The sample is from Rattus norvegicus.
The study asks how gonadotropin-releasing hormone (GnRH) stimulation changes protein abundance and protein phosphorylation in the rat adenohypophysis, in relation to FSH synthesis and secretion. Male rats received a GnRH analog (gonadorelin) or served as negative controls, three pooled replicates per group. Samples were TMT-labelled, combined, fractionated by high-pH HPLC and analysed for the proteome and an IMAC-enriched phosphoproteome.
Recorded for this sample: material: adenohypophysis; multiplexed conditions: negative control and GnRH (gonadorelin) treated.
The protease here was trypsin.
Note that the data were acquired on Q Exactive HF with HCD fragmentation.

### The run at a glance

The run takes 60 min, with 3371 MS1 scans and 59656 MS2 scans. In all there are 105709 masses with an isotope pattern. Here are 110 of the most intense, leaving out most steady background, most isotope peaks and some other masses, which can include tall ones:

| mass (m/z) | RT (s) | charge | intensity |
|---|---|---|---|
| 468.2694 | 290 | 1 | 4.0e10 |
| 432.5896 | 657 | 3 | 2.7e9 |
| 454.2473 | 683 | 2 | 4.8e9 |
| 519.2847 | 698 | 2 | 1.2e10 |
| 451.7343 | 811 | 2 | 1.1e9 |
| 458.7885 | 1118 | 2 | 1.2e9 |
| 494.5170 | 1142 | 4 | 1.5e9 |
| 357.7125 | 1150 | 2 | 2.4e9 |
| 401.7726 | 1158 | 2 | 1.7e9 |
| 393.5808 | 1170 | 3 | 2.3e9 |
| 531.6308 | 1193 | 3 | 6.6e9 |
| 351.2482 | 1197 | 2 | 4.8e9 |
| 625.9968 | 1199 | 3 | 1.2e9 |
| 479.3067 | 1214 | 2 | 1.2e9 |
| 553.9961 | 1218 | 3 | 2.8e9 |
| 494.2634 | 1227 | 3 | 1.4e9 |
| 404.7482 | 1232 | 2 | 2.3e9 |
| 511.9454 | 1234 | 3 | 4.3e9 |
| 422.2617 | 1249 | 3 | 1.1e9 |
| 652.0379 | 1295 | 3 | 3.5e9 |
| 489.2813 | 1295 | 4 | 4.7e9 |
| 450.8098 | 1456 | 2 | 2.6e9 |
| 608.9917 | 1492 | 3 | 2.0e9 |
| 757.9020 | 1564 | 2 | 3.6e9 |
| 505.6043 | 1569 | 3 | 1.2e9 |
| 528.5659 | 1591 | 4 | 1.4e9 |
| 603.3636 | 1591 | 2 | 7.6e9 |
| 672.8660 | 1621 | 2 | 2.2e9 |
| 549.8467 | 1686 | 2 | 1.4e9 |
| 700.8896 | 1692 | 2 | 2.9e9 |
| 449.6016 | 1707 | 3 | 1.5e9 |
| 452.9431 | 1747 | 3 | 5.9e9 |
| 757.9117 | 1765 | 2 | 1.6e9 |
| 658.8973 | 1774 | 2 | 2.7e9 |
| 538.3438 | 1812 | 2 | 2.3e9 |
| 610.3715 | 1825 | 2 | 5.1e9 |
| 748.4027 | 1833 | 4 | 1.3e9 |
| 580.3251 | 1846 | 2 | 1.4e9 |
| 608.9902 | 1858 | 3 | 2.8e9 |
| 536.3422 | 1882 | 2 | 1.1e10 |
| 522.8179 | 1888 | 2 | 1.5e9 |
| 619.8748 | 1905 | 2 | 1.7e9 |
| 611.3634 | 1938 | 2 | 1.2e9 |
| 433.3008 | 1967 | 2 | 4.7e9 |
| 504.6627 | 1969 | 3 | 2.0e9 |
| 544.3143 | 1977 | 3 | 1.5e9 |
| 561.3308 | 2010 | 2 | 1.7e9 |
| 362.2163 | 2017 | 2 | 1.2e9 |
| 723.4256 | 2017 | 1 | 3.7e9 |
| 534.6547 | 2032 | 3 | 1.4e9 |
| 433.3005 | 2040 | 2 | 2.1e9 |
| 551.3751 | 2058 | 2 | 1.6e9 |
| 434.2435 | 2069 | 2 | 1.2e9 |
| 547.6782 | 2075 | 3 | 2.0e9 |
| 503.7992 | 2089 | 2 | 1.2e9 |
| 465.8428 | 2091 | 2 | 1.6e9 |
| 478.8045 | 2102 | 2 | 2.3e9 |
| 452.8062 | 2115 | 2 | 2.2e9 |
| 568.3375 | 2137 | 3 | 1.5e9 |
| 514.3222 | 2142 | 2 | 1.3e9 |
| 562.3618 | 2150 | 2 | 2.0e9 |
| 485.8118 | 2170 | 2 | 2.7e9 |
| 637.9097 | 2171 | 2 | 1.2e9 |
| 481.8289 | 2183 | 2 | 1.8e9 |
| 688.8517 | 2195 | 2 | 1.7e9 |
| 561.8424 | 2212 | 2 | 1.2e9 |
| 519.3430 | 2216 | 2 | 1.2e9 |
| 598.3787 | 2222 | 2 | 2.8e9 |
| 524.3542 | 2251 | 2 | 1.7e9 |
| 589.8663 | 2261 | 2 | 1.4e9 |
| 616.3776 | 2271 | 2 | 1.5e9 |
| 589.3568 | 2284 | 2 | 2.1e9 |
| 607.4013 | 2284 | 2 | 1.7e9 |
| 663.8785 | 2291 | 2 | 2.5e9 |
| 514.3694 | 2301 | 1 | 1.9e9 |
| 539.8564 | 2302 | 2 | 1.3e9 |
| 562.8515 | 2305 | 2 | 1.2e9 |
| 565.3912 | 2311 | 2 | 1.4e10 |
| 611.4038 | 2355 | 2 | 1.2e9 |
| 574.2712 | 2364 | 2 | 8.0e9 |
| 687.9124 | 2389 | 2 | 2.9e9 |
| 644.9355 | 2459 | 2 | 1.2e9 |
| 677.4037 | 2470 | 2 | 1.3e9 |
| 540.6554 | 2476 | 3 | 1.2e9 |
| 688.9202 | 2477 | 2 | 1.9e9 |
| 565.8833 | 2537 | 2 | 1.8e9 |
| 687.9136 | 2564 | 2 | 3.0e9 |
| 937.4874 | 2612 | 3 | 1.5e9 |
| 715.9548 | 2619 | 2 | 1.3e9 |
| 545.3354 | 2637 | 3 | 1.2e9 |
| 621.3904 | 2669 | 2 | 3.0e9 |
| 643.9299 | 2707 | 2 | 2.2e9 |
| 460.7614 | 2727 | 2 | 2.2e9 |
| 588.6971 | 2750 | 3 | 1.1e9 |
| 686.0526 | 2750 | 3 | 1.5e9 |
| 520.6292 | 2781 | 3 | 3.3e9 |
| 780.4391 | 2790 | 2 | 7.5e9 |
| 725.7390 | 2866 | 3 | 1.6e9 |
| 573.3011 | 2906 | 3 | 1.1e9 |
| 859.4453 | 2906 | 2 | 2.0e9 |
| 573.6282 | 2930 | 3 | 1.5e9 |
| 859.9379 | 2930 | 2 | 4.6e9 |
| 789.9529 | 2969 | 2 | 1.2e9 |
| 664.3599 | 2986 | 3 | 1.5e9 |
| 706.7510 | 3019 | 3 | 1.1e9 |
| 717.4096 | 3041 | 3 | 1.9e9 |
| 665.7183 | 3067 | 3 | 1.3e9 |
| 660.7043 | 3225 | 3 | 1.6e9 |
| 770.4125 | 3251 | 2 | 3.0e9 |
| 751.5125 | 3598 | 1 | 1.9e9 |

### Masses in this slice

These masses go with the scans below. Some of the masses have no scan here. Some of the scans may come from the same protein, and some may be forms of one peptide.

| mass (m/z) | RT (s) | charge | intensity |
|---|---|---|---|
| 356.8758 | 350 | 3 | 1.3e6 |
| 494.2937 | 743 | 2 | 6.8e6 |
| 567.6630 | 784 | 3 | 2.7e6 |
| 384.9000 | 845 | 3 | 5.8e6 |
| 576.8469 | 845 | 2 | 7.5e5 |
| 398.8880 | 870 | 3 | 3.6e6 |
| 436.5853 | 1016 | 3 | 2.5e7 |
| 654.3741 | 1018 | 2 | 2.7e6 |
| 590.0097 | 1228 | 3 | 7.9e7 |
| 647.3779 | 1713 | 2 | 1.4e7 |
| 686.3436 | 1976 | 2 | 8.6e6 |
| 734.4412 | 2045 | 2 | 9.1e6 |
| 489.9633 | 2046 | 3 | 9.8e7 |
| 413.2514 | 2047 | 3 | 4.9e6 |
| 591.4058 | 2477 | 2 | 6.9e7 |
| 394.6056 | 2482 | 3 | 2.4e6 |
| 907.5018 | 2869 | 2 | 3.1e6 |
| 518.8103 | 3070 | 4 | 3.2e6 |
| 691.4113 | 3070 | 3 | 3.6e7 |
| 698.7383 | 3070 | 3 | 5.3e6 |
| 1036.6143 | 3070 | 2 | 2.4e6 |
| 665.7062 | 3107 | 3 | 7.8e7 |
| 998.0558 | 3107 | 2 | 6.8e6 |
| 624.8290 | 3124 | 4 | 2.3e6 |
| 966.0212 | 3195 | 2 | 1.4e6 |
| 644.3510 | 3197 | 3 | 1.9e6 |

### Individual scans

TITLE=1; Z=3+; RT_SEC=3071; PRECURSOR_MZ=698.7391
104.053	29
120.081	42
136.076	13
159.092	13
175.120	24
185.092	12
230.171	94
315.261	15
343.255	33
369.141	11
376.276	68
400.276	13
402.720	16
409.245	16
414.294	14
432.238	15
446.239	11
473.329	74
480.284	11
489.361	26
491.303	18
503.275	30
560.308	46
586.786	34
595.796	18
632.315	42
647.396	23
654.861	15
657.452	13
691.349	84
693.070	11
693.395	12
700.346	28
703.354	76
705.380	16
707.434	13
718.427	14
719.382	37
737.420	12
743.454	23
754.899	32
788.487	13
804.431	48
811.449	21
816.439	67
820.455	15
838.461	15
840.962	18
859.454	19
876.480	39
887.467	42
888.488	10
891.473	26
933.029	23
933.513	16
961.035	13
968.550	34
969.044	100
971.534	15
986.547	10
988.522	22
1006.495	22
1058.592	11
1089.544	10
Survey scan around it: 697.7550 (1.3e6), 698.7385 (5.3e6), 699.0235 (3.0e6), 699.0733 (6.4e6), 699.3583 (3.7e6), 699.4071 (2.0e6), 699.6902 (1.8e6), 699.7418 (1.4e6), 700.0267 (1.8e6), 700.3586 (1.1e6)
Top candidate: (tmt)-LAFLNVQAAEEALPK(tmt), carrying a sodium ion in place of a proton (+21.982 Da) at an undetermined site (40%)
Ions assigned: 230.17 = cleaved tag, 473.33 = y2, 376.28 = y1, 120.08 = F immonium, 876.48 = y14(2+), 343.26 = b1, 840.96 = y13(2+), 315.26 = a1, 414.29 = b2, 657.45 = y4, 788.49 = b5, 693.07 = precursor-NH3(3+)

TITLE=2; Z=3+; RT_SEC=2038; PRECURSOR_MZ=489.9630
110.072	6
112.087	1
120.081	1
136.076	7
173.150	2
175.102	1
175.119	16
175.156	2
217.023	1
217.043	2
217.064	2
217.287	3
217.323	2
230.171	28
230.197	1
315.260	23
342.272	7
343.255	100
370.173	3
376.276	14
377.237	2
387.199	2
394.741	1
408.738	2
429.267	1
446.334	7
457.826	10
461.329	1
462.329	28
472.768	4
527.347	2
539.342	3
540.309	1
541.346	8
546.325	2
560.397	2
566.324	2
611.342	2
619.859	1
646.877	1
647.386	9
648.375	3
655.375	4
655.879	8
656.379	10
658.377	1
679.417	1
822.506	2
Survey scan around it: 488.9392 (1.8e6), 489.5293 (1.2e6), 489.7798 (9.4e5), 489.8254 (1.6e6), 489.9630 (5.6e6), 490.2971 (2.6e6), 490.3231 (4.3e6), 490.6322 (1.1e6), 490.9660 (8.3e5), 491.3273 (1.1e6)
Top candidate: (tmt)-FYALK(tmt)PDR (99%)
Ions assigned: 230.17 = cleaved tag, 175.12 = y1, 647.39 = b7(2+), 541.35 = b5(2+), 136.08 = Y immonium, 370.17 = y3-NH3, 387.20 = y3, 611.34 = b3, 377.24 = b1, 546.33 = y7(2+), 112.09 = R-NH3 immonium, 120.08 = F immonium, 540.31 = b2

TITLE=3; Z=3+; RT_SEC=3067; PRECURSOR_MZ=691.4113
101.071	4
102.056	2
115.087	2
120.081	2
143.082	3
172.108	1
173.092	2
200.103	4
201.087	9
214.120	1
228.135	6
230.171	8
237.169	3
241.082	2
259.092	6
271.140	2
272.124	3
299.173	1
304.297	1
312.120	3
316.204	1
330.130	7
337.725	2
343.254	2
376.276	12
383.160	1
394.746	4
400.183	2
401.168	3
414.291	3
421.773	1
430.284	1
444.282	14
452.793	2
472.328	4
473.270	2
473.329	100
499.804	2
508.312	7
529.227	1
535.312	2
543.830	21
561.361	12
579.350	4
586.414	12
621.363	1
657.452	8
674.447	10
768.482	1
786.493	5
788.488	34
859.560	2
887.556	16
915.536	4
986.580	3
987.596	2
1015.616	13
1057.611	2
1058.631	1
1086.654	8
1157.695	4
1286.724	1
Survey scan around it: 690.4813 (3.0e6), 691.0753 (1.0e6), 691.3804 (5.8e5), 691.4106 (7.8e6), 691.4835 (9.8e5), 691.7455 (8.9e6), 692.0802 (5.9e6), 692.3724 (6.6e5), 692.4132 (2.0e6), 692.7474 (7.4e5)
Top candidate: (tmt)-LAFLNVQAAEEALPK(tmt) (99%)
Ions assigned: 473.33 = y2, 788.49 = b5, 887.56 = b6, 1015.62 = b7, 376.28 = y1, 561.36 = b3, 586.41 = y3, 674.45 = b4, 201.09 = AE internal, 657.45 = y4, 230.17 = cleaved tag, 1086.65 = b8, 330.13 = AEE internal, 228.14 = LN internal, 259.09 = EE internal, 786.49 = y5, 101.07 = Q immonium, 1157.70 = b9, 915.54 = y6, 200.10 = QA internal, 272.12 = AAE internal, 143.08 = AA internal, 414.29 = b2, 237.17 = y2(2+), 986.58 = y7, 312.12 = AEE-H2O internal, 401.17 = AAEE internal, 241.08 = EE-H2O internal, 102.06 = E immonium, 271.14 = QAA internal, 120.08 = F immonium, 343.25 = b1, 173.09 = AE-CO internal, 859.56 = a6, 400.18 = QAAE internal, 115.09 = AA-CO internal, 1057.61 = y8, 299.17 = VQA internal, 214.12 = NV internal, 768.48 = y5-H2O, 1286.72 = b10, 172.11 = QA-CO internal

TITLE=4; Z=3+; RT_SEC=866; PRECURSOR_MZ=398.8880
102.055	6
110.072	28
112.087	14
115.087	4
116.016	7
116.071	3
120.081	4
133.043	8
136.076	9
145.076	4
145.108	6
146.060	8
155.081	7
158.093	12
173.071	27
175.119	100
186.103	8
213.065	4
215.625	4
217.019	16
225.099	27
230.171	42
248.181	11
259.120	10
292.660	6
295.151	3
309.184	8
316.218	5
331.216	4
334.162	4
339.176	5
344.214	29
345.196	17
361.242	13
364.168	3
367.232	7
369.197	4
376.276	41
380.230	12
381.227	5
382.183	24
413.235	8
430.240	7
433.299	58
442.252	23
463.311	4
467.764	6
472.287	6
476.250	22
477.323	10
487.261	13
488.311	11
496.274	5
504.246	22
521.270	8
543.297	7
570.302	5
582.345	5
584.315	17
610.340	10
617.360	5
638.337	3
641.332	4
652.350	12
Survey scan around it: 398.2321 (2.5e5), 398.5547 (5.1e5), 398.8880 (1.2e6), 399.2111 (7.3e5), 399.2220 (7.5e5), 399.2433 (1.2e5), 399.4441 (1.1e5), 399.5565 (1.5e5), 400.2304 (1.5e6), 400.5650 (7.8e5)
Top candidate: (tmt)-DPPAPGPASR selected as M+1 (98%)
Ions assigned: 175.12 = y1, 230.17 = cleaved tag, 442.25 = b2, 345.20 = b1, 584.32 = y6, 112.09 = R-NH3 immonium, 487.26 = y5, 158.09 = y1-NH3, 610.34 = b4, 430.24 = y4, 292.66 = y6(2+), 582.35 = a4, 215.63 = y4(2+)

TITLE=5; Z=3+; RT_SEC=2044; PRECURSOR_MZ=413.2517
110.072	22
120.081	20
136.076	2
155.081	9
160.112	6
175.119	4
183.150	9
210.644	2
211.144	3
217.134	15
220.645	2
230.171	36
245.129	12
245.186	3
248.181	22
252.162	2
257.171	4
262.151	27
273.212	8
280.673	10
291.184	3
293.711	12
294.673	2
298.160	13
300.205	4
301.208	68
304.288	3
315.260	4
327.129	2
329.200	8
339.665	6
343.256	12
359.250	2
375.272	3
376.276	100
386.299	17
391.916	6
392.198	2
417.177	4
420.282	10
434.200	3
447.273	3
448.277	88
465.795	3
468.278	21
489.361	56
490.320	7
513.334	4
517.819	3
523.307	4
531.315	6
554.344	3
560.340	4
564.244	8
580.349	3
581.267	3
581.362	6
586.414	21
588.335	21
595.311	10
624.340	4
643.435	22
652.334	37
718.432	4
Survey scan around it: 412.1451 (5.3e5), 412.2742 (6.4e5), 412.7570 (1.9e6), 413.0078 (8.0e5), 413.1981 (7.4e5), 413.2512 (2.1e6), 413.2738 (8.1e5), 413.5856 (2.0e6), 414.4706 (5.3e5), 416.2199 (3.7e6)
Top candidate: (tmt)-AFM(ox)GPLK(tmt) (99%)
Ions assigned: 376.28 = y1, 448.28 = b2, 301.21 = b1, 489.36 = y2, 652.33 = b4, 230.17 = cleaved tag, 643.44 = y4, 586.41 = y3, 588.34 = b4-CH4SO, 120.08 = F immonium, 293.71 = y3(2+), 595.31 = b3, 420.28 = a2, 183.15 = PL-CO internal, 155.08 = GP internal, 273.21 = a1, 391.92 = precursor-CH4SO(3+), 531.32 = b3-CH4SO, 624.34 = a4, 245.19 = y2(2+), 211.14 = PL internal, 359.25 = y1-NH3

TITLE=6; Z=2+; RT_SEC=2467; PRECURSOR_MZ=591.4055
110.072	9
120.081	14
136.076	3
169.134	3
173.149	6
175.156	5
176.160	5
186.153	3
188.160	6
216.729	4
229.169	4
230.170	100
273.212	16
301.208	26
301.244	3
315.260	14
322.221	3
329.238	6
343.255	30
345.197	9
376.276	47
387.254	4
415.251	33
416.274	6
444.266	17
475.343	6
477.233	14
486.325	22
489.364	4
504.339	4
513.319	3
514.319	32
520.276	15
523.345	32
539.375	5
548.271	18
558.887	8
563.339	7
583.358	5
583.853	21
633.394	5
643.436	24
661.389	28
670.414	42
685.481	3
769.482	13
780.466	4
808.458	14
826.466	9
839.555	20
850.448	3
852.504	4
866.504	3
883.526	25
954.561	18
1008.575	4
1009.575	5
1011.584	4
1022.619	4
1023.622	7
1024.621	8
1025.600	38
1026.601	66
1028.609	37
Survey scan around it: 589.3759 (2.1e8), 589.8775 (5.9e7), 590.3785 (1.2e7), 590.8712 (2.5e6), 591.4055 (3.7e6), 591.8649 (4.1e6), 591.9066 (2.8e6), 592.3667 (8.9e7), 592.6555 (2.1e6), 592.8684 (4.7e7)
Top candidate: (tmt)-LPVPAVK(tmt) (85%)
Ions assigned: 230.17 = cleaved tag, 376.28 = y1, 343.26 = b1, 643.44 = y4, 839.56 = y6, 315.26 = a1, 475.34 = y2, 539.38 = b3, 322.22 = y4(2+)

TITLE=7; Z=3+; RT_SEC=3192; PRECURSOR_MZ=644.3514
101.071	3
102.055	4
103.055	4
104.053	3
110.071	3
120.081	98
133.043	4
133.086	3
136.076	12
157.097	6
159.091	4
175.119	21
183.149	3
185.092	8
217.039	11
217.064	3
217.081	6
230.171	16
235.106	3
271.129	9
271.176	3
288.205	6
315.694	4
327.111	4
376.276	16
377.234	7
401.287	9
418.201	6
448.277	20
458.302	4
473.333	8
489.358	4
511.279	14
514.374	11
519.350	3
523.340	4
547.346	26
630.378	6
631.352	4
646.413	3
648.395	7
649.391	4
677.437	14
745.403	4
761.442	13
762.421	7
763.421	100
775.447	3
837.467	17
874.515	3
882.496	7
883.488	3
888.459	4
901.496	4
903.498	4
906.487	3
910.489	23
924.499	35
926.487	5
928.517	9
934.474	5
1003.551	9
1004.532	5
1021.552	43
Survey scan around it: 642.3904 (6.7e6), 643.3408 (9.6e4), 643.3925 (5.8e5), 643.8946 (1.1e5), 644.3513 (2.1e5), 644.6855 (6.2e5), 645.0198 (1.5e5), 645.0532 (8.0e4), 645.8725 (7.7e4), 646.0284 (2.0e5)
Top candidate: (tmt)-FAVTDFPSC(cam)YLLLR (99%)
Ions assigned: 763.42 = b5, 120.08 = F immonium, 1021.55 = y8, 924.50 = y7, 547.35 = b3, 910.49 = b6, 175.12 = y1, 448.28 = b2, 837.47 = y6, 230.17 = cleaved tag, 511.28 = y8(2+), 677.44 = y5, 136.08 = Y immonium, 514.37 = y4, 401.29 = y3, 185.09 = PS internal, 648.40 = b4, 882.50 = a6, 157.10 = PS-CO internal, 288.21 = y2, 217.08 = TD internal, 630.38 = b4-H2O, 1004.53 = y8-NH3, 133.04 = C(cam) immonium, 745.40 = b5-H2O, 906.49 = y7-H2O, 519.35 = a3, 271.18 = y2-NH3

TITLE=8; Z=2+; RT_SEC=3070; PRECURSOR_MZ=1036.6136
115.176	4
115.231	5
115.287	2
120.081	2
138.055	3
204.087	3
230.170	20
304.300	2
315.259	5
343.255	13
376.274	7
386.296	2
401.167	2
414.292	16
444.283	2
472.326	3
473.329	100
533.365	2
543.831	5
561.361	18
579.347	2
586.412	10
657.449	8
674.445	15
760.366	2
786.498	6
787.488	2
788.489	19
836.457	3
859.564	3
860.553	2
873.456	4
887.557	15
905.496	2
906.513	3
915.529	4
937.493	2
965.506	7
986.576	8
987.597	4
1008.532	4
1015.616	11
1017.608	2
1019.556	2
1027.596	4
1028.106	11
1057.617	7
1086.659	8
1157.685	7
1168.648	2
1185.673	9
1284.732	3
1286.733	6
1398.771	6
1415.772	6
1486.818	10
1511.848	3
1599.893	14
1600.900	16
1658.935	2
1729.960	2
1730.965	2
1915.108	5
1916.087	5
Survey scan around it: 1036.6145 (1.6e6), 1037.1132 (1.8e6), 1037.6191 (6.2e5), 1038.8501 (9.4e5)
Same neutral mass as scan 3, in a different charge state and at about the same time. Recurring here: scan 3's y1, y2, y3, y4, y5, y6, y7 and y8.
Top candidate: (tmt)-LAFLNVQAAEEALPK(tmt) (99%)
Ions assigned: 473.33 = y2, 230.17 = cleaved tag, 788.49 = b5, 561.36 = b3, 414.29 = b2, 1600.90 = b13 iso1, 674.45 = b4, 887.56 = b6, 1599.89 = b13, 343.26 = b1, 1015.62 = b7, 1028.11 = precursor-NH3(2+), 1486.82 = b12, 586.41 = y3, 1185.67 = y9, 1086.66 = b8, 657.45 = y4, 986.58 = y7, 1157.69 = b9, 1057.62 = y8, 376.27 = y1, 1286.73 = b10, 786.50 = y5, 1415.77 = b11, 1398.77 = y11, 315.26 = a1, 915.53 = y6, 1027.60 = precursor-H2O(2+), 1511.85 = y12, 1284.73 = y10, 859.56 = a6, 1168.65 = y9-NH3, 1730.97 = y14 iso1, 533.37 = a3, 386.30 = a2, 1729.96 = y14, 1658.94 = y13, 401.17 = AAEE internal, 120.08 = F immonium

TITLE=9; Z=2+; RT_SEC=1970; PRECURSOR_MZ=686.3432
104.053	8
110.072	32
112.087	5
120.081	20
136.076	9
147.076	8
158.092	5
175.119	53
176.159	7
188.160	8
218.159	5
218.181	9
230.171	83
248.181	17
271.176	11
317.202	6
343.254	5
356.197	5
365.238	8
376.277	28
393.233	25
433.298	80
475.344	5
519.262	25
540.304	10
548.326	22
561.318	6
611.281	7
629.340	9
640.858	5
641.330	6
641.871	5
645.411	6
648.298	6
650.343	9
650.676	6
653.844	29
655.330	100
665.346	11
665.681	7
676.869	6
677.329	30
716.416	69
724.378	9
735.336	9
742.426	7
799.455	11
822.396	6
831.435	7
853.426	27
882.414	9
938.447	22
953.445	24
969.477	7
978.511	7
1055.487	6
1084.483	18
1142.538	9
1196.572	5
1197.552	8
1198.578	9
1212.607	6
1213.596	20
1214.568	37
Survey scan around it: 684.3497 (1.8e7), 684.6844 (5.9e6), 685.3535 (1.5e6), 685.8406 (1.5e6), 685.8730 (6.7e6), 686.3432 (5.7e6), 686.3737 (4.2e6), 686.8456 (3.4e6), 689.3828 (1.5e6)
Top candidate: (tmt)-SSDESFAMIR (99%)
Ions assigned: 230.17 = cleaved tag, 175.12 = y1, 677.33 = precursor-H2O(2+), 853.43 = y7, 519.26 = b3, 953.45 = b7, 120.08 = F immonium, 1084.48 = b8, 271.18 = y2-NH3, 735.34 = b5, 882.41 = b6, 724.38 = y6, 1197.55 = b9, 104.05 = M immonium, 1055.49 = y9, 648.30 = b4, 317.20 = b1, 158.09 = y1-NH3, 112.09 = R-NH3 immonium

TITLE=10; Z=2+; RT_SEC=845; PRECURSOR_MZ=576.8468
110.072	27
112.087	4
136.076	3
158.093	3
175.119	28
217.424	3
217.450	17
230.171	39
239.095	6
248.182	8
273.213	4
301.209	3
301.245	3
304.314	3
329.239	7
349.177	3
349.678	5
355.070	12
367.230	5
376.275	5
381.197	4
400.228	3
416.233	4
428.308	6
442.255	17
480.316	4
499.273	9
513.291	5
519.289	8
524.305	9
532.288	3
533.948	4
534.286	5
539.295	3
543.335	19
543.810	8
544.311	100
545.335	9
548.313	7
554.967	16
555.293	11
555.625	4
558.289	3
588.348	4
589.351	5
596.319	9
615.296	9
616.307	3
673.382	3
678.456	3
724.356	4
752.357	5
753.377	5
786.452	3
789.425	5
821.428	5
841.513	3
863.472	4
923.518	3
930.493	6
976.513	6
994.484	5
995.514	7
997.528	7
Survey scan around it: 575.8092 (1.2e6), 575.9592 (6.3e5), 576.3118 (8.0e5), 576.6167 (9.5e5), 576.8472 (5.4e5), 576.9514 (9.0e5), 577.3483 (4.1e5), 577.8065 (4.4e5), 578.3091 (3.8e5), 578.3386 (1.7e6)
Top candidate: (tmt)-HIVVYHR (95%)
Ions assigned: 230.17 = cleaved tag, 175.12 = y1, 110.07 = H immonium, 367.23 = b1, 112.09 = R-NH3 immonium, 480.32 = b2, 841.51 = b5, 786.45 = y6, 136.08 = Y immonium, 678.46 = b4, 673.38 = y5, 158.09 = y1-NH3

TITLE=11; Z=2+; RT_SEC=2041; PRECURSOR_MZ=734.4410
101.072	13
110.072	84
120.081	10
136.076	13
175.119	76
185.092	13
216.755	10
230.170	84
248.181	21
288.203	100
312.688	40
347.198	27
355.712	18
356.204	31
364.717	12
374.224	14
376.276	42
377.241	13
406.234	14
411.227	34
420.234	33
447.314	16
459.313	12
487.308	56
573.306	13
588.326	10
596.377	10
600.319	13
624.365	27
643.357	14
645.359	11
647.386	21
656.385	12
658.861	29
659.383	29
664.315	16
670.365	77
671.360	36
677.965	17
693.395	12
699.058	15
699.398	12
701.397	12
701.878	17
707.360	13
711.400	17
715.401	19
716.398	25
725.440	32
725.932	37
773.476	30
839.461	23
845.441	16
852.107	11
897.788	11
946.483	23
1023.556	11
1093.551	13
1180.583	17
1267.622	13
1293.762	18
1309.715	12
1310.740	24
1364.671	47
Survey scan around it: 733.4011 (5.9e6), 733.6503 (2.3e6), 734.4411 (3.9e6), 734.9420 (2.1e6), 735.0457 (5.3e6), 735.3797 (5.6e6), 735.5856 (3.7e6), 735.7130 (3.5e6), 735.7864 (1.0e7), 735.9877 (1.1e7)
Same neutral mass as scan 2, at another charge and at about the same time. The peaks in common include scan 2's b1, b7(2+) and y1.
Top candidate: (tmt)-FYALK(tmt)PDR (75%)
Ions assigned: 230.17 = cleaved tag, 175.12 = y1, 725.93 = precursor-NH3(2+), 725.44 = precursor-H2O(2+), 647.39 = b7(2+), 1293.76 = b7, 377.24 = b1, 136.08 = Y immonium, 120.08 = F immonium

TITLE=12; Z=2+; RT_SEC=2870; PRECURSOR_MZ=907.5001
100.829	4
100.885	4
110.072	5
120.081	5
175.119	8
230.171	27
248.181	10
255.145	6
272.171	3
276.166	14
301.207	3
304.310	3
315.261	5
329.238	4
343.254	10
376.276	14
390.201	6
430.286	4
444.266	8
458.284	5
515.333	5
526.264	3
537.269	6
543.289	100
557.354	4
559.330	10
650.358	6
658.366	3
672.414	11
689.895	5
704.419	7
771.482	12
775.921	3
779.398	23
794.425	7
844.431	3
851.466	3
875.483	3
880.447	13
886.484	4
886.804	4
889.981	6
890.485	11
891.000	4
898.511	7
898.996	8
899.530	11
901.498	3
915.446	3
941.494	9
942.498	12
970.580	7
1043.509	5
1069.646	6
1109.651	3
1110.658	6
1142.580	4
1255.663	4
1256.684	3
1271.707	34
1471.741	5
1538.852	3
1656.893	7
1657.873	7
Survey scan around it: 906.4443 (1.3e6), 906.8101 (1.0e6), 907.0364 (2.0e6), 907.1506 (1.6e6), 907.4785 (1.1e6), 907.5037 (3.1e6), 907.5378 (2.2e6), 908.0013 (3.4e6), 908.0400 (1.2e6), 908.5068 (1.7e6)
Top candidate: (tmt)-LSELVQAVSDPSSPR (99%)
Ions assigned: 543.29 = y5, 1271.71 = b10, 230.17 = cleaved tag, 771.48 = b5, 672.41 = b4, 343.25 = b1, 559.33 = b3, 175.12 = y1, 970.58 = b7, 1069.65 = b8, 255.15 = y2-NH3, 1471.74 = y14, 1043.51 = y10, 315.26 = a1, 430.29 = b2, 1142.58 = y11, 1255.66 = y12, 272.17 = y2, 915.45 = y9, 526.26 = y5-NH3

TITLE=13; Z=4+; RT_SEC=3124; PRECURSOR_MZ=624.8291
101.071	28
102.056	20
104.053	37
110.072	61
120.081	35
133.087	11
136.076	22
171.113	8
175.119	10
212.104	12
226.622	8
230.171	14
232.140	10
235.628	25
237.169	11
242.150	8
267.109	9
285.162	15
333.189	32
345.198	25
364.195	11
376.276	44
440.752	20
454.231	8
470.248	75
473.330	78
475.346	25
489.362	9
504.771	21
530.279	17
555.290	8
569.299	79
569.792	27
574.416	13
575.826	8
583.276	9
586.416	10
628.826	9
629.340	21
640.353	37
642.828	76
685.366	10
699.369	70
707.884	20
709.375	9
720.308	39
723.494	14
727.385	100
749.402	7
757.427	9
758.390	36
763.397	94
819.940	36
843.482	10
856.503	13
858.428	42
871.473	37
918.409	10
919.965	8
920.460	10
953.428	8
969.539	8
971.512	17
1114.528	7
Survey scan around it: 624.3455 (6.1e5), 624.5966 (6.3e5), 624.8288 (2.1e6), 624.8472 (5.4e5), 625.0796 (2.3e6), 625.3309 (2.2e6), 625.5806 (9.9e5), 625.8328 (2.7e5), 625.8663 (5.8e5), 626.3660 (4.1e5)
Top candidate: (tmt)-N(deam)GQVELHEFLQLMSAVHTGR (99%)
Ions assigned: 727.39 = y7, 763.40 = b11(2+), 642.83 = b9(2+), 470.25 = y4, 699.37 = b10(2+), 110.07 = H immonium, 858.43 = y8, 871.47 = b6, 640.35 = y6, 104.05 = M immonium, 819.94 = b12(2+), 758.39 = b5, 120.08 = F immonium, 333.19 = y3, 101.07 = Q immonium, 345.20 = b1, 235.63 = y4(2+), 504.77 = b7(2+), 102.06 = E immonium, 530.28 = b3, 971.51 = y9, 285.16 = y5(2+), 230.17 = cleaved tag, 364.20 = y7(2+), 843.48 = a6, 232.14 = y2, 920.46 = b14-NH3(2+), 175.12 = y1, 267.11 = HE internal, 709.38 = y7-H2O, 226.62 = y4-H2O(2+), 171.11 = AV internal, 242.15 = LQ internal, 919.97 = b14-H2O(2+)

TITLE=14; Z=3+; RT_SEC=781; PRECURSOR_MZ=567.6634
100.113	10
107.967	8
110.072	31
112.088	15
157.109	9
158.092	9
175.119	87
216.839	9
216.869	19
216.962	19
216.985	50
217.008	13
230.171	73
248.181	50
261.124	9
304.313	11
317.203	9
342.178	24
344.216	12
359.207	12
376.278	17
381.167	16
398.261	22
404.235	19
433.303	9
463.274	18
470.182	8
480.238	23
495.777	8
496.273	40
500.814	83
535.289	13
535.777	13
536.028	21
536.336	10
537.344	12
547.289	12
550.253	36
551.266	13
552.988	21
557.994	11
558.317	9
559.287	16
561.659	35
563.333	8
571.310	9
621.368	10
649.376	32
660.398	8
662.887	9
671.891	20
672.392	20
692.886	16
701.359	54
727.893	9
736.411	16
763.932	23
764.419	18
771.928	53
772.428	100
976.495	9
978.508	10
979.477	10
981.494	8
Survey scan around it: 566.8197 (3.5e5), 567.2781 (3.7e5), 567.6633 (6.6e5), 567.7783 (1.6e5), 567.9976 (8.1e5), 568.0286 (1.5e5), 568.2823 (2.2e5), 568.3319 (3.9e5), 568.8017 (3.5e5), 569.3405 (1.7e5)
Top candidate: (tmt)-SSPAAK(tmt)PGSTPSR (99%)
Ions assigned: 175.12 = y1, 500.81 = b6(2+), 230.17 = cleaved tag, 701.36 = y7, 561.66 = precursor-H2O(3+), 649.38 = y11(2+), 342.18 = y3-NH3, 763.93 = b12(2+), 672.39 = b10(2+) iso1, 671.89 = b10(2+), 404.24 = b2, 692.89 = y12(2+), 112.09 = R-NH3 immonium, 359.21 = y3, 547.29 = y5, 621.37 = b9(2+), 317.20 = b1, 662.89 = b10-H2O(2+), 158.09 = y1-NH3, 157.11 = y1-H2O

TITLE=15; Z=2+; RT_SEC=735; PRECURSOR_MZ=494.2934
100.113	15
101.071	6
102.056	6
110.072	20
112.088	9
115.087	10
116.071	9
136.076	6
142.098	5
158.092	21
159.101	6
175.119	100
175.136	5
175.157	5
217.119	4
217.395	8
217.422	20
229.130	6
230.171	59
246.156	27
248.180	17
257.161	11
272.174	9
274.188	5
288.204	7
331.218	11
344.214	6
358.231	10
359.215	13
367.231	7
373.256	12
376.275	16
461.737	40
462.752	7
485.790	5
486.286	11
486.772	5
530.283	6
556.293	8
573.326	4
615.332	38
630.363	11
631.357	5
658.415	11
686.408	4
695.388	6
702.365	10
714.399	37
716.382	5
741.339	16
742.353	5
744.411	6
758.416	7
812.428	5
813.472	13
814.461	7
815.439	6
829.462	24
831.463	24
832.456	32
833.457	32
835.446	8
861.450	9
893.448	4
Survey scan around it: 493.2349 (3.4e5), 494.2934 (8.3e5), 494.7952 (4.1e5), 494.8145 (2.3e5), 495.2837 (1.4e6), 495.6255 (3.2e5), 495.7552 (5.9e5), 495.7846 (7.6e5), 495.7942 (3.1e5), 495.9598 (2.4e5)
Top candidate: (tmt)-QGAEVVR (99%)
Ions assigned: 175.12 = y1, 230.17 = cleaved tag, 615.33 = b4, 714.40 = b5, 158.09 = y1-NH3, 813.47 = b6, 373.26 = y3, 630.36 = y6, 257.16 = y2-NH3, 486.29 = b3, 358.23 = b1, 112.09 = R-NH3 immonium, 101.07 = Q immonium, 102.06 = E immonium, 274.19 = y2, 686.41 = a5

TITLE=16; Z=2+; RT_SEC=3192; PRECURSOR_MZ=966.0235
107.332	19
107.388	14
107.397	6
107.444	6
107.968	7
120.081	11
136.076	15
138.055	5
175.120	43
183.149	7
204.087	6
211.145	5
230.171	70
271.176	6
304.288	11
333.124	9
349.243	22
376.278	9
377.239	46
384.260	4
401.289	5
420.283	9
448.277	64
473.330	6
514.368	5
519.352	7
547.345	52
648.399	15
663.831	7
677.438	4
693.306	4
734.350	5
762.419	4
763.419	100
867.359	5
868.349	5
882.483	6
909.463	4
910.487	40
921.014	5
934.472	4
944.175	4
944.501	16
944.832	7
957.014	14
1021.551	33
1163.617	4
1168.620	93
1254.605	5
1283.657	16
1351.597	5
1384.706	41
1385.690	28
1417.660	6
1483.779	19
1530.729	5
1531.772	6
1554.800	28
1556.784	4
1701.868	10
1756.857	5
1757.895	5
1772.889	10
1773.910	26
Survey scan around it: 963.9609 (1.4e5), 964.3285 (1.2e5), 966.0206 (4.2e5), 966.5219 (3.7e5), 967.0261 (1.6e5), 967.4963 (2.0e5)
The same neutral mass as scan 7, in a different charge state and at about the same time. Shared peaks include that scan's b4, b5, b6, y1, y3, y4, y5 and y8.
Top candidate: (tmt)-FAVTDFPSC(cam)YLLLR (99%)
Ions assigned: 763.42 = b5, 1168.62 = y9, 230.17 = cleaved tag, 448.28 = b2, 547.35 = b3, 377.24 = b1, 175.12 = y1, 1384.71 = y11, 910.49 = b6, 1021.55 = y8, 1554.80 = y13, 349.24 = a1, 1483.78 = y12, 1283.66 = y10, 136.08 = Y immonium, 648.40 = b4, 957.01 = precursor-H2O(2+), 120.08 = F immonium, 420.28 = a2, 519.35 = a3, 1417.66 = b10, 271.18 = y2-NH3, 1254.61 = b9, 401.29 = y3, 514.37 = y4, 734.35 = PSC(cam)YLL internal, 677.44 = y5, 384.26 = y3-NH3

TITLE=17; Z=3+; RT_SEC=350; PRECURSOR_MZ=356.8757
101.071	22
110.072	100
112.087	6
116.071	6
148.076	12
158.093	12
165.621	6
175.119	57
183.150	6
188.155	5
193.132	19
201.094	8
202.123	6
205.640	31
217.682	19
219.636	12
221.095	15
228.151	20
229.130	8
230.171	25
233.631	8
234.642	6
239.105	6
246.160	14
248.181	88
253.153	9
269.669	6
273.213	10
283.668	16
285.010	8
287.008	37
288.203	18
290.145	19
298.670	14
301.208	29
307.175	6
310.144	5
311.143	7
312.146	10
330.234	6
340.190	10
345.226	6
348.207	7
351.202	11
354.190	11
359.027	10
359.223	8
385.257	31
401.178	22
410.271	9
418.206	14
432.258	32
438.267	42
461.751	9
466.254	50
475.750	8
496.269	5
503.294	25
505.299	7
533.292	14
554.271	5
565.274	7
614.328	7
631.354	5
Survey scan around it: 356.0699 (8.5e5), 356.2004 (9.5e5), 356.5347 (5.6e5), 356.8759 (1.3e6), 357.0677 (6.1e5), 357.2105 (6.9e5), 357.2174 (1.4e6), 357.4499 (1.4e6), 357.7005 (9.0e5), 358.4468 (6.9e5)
Top candidate: (tmt)-AHQASVAR (99%)
Ions assigned: 110.07 = H immonium, 175.12 = y1, 438.27 = b2, 432.26 = y4, 301.21 = b1, 230.17 = cleaved tag, 503.29 = y5, 101.07 = Q immonium, 283.67 = b3(2+), 246.16 = y2, 158.09 = y1-NH3, 219.64 = b2(2+), 354.19 = b5-NH3(2+), 351.20 = precursor-NH3(3+), 273.21 = a1, 410.27 = a2, 229.13 = y2-NH3, 614.33 = y6-NH3, 345.23 = y3, 112.09 = R-NH3 immonium, 307.18 = y6-H2O(2+), 631.35 = y6

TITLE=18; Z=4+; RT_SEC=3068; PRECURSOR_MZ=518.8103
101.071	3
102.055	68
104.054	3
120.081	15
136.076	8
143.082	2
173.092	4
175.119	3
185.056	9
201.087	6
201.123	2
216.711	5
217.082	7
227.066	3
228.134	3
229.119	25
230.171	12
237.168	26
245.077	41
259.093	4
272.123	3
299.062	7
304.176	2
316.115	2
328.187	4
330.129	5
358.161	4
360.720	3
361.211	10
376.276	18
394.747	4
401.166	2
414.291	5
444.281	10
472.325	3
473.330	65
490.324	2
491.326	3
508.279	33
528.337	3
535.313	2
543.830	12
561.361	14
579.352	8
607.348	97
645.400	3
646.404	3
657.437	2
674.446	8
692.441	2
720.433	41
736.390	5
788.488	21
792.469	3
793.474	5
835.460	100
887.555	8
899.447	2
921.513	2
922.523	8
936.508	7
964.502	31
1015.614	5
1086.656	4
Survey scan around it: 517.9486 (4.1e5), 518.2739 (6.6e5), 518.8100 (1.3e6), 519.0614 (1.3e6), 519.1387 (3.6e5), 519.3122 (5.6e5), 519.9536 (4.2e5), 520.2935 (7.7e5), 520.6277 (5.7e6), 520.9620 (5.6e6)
The same neutral mass as scan 3, at another charge and at about the same time. Shared peaks include that scan's b4, b5, b6, b7, b8, y1, y2 and y2(2+).
Top candidate: (tmt)-LAFLNVQAAEEALPK(tmt) (99%)
Ions assigned: 102.06 = E immonium, 473.33 = y2, 237.17 = y2(2+), 788.49 = b5, 376.28 = y1, 120.08 = F immonium, 561.36 = b3, 230.17 = cleaved tag, 887.56 = b6, 674.45 = b4, 414.29 = b2, 1015.61 = b7, 330.13 = AEE internal, 1086.66 = b8, 101.07 = Q immonium, 272.12 = AAE internal, 401.17 = AAEE internal

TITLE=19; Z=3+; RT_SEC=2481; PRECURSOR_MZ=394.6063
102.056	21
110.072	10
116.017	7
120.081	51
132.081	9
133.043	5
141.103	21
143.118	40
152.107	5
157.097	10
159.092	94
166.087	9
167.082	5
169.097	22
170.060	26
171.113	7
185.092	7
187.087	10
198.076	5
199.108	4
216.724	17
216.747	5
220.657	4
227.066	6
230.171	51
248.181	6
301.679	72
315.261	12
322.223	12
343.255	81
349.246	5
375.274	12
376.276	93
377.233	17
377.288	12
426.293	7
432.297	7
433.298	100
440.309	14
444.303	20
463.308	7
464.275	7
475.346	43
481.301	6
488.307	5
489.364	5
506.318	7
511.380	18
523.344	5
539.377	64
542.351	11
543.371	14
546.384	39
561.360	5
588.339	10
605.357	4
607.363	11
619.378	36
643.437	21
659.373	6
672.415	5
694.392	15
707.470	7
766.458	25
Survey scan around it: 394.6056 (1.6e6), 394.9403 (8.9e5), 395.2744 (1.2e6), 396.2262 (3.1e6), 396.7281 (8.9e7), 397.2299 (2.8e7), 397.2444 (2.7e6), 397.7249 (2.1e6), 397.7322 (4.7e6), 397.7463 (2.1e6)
The same neutral mass as scan 6, in a different charge state and at about the same time. Recurring here: scan 6's b1, b3, y1, y2, y4 and y4(2+).
Top candidate: (tmt)-LPVPAVK(tmt) (99%)
Ions assigned: 376.28 = y1, 343.26 = b1, 539.38 = b3, 230.17 = cleaved tag, 475.35 = y2, 546.38 = y3, 643.44 = y4, 511.38 = a3, 440.31 = b2, 315.26 = a1, 322.22 = y4(2+), 707.47 = b5

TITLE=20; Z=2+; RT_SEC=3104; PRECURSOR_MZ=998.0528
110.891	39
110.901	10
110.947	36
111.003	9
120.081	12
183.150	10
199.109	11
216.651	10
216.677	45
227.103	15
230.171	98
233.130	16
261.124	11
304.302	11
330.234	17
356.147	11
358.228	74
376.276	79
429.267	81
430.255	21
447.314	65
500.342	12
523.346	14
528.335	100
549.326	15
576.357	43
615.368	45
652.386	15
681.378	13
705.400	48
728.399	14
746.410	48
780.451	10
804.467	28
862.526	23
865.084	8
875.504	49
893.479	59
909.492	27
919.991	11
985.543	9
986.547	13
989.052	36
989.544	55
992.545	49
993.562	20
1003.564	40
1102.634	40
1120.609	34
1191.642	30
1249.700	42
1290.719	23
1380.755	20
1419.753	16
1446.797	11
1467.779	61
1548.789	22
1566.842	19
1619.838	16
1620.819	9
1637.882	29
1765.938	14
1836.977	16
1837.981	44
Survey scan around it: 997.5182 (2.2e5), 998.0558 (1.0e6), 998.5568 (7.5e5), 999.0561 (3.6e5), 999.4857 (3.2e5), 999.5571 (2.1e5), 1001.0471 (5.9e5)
Top candidate: (tmt)-QAVSMFVQAVEEAK(tmt) (99%)
Ions assigned: 528.34 = b3, 230.17 = cleaved tag, 429.27 = b2, 376.28 = y1, 358.23 = b1, 447.31 = y2, 1467.78 = y11, 893.48 = b6, 989.54 = precursor-NH3(2+), 992.55 = b7, 875.50 = y6, 705.40 = y4, 746.41 = b5, 615.37 = b4, 576.36 = y3, 1249.70 = y9, 1003.56 = y7, 1102.63 = y8, 989.05 = precursor-H2O(2+), 1120.61 = b8, 1191.64 = b9, 1637.88 = y13, 804.47 = y5, 1290.72 = b10, 1548.79 = b12, 1380.76 = y10, 1566.84 = y12, 330.23 = a1, 1419.75 = b11, 1619.84 = b13, 728.40 = b5-H2O, 986.55 = y7-NH3, 500.34 = a3, 120.08 = F immonium, 985.54 = y7-H2O

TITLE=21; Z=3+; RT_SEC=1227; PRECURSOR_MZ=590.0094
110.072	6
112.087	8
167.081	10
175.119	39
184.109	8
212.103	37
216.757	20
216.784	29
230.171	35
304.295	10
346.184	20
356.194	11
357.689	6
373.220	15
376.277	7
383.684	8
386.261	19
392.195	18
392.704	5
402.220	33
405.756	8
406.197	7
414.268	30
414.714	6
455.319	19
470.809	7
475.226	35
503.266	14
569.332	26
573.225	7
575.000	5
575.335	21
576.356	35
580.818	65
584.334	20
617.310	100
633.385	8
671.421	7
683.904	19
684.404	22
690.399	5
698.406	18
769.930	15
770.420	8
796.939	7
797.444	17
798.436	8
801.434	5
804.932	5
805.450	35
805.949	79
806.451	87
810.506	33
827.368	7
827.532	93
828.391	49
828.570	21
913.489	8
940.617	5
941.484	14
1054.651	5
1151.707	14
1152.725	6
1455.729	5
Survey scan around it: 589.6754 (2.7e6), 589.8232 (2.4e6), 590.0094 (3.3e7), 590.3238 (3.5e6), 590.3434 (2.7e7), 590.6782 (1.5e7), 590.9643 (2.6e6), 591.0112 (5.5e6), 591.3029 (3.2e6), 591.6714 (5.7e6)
Top candidate: (tmt)-GDTNPNIPK(tmt)PTR (99%)
Ions assigned: 617.31 = b4, 827.53 = y5, 828.39 = b6, 175.12 = y1, 212.10 = NP internal, 230.17 = cleaved tag, 576.36 = y8(2+), 402.22 = b2, 810.51 = y5-NH3, 414.27 = y5(2+), 684.40 = y10(2+) iso1, 584.33 = precursor-NH3(3+), 455.32 = PK(tmt) internal, 683.90 = y10(2+), 698.41 = b9(2+), 797.44 = b11(2+), 373.22 = y3, 503.27 = b3, 941.48 = b7, 1151.71 = y8, 356.19 = y3-NH3, 913.49 = a7, 112.09 = R-NH3 immonium, 405.76 = y5-NH3(2+), 184.11 = NP-CO internal, 633.39 = y9(2+), 470.81 = y6(2+), 940.62 = y6, 1054.65 = y7

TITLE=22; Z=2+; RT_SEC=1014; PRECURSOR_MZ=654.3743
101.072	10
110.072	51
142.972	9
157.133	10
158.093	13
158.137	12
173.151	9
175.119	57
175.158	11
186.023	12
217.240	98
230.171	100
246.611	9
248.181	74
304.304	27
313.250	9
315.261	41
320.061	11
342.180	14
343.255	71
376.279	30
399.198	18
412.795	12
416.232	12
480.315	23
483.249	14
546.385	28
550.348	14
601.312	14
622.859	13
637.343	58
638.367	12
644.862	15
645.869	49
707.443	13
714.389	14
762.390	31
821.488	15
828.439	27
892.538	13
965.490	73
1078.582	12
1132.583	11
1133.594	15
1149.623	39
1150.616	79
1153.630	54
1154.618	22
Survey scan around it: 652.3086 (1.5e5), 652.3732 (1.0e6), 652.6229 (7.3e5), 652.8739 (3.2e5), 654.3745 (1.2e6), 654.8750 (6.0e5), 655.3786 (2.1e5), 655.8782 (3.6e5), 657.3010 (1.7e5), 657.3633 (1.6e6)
Top candidate: (tmt)-LHNLNAGPSR (99%)
Ions assigned: 230.17 = cleaved tag, 965.49 = y9, 343.26 = b1, 175.12 = y1, 110.07 = H immonium, 645.87 = precursor-NH3(2+), 315.26 = a1, 828.44 = y8, 480.32 = b2, 399.20 = y4-NH3, 821.49 = b5, 483.25 = y9(2+), 714.39 = y7, 342.18 = y3-NH3, 601.31 = y6, 707.44 = b4, 158.09 = y1-NH3, 416.23 = y4

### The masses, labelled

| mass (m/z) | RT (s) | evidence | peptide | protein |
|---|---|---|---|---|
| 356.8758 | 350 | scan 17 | (tmt)-AHQASVAR | Tpp1 |
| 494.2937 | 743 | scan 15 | (tmt)-QGAEVVR | Nmral1 |
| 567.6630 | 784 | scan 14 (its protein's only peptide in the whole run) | (tmt)-SSPAAK(tmt)PGSTPSR | Mapre2 (rests on one peptide) |
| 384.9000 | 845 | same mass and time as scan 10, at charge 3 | (tmt)-HIVVYHR | Cpt1a |
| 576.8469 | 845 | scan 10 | (tmt)-HIVVYHR | Cpt1a |
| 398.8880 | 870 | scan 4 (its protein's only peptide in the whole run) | (tmt)-DPPAPGPASR selected as M+1 | Qsox1 (rests on one peptide) |
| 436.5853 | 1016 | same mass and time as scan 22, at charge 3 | (tmt)-LHNLNAGPSR | Gpd2 |
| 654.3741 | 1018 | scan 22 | (tmt)-LHNLNAGPSR | Gpd2 |
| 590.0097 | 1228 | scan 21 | (tmt)-GDTNPNIPK(tmt)PTR | Cpt1a |
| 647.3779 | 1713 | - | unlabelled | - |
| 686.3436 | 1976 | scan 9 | (tmt)-SSDESFAMIR | Oxct1 |
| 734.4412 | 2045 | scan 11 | (tmt)-FYALK(tmt)PDR (uncertain) | Nmral1, if the peptide is right |
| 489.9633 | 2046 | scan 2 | (tmt)-FYALK(tmt)PDR | Nmral1 |
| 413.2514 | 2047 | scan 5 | (tmt)-AFM(ox)GPLK(tmt) | Rpl3 |
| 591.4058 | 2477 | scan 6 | (tmt)-LPVPAVK(tmt) | Cpt1a |
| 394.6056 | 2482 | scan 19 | (tmt)-LPVPAVK(tmt) | Cpt1a |
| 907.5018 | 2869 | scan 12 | (tmt)-LSELVQAVSDPSSPR | Tpp1 |
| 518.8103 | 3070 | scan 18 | (tmt)-LAFLNVQAAEEALPK(tmt) | Gpd2 |
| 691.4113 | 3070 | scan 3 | (tmt)-LAFLNVQAAEEALPK(tmt) | Gpd2 |
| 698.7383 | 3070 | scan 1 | (tmt)-LAFLNVQAAEEALPK(tmt) + a sodium ion in place of a proton (+21.982 Da) (site open) (only a guess) | Gpd2, if the peptide is right |
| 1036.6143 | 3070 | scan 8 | (tmt)-LAFLNVQAAEEALPK(tmt) | Gpd2 |
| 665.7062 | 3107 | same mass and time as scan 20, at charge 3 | (tmt)-QAVSMFVQAVEEAK(tmt) | Aldh7a1 |
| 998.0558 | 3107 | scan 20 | (tmt)-QAVSMFVQAVEEAK(tmt) | Aldh7a1 |
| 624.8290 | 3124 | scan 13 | (tmt)-N(deam)GQVELHEFLQLMSAVHTGR | Gpd2 |
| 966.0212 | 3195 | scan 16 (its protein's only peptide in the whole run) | (tmt)-FAVTDFPSC(cam)YLLLR | Qsox1 (rests on one peptide) |
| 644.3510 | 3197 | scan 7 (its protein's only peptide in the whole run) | (tmt)-FAVTDFPSC(cam)YLLLR | Qsox1 (rests on one peptide) |

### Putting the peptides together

- Scans 2 and 15: 2 peptides of NmrA-like family domain-containing protein 1 (Nmral1, A0A8I6G633). These scans cover residues 50-56 and 269-276 of its 305 residues. Scan 11 may belong here too.
- Scans 3, 8, 13, 18 and 22: 3 peptides of Glycerol-3-phosphate dehydrogenase, mitochondrial (Gpd2, P35571). These scans cover residues 454-463, 558-572 and 676-695 of its 727 residues. Scan 1 may belong here too.
- Scans 4, 7 and 16: 2 peptides of Sulfhydryl oxidase 1 (Qsox1, Q6IUU3). These scans cover residues 232-245 and 547-556 of its 750 residues.
- Scans 6, 10, 19 and 21: 3 peptides of Carnitine O-palmitoyltransferase 1, liver isoform (Cpt1a, P32198). These scans cover residues 174-180, 333-339 and 506-517 of its 773 residues.
- Scans 12 and 17: 2 peptides of Tripeptidyl-peptidase 1 (Tpp1, Q9EQV6). These scans cover residues 61-75 and 252-259 of its 563 residues.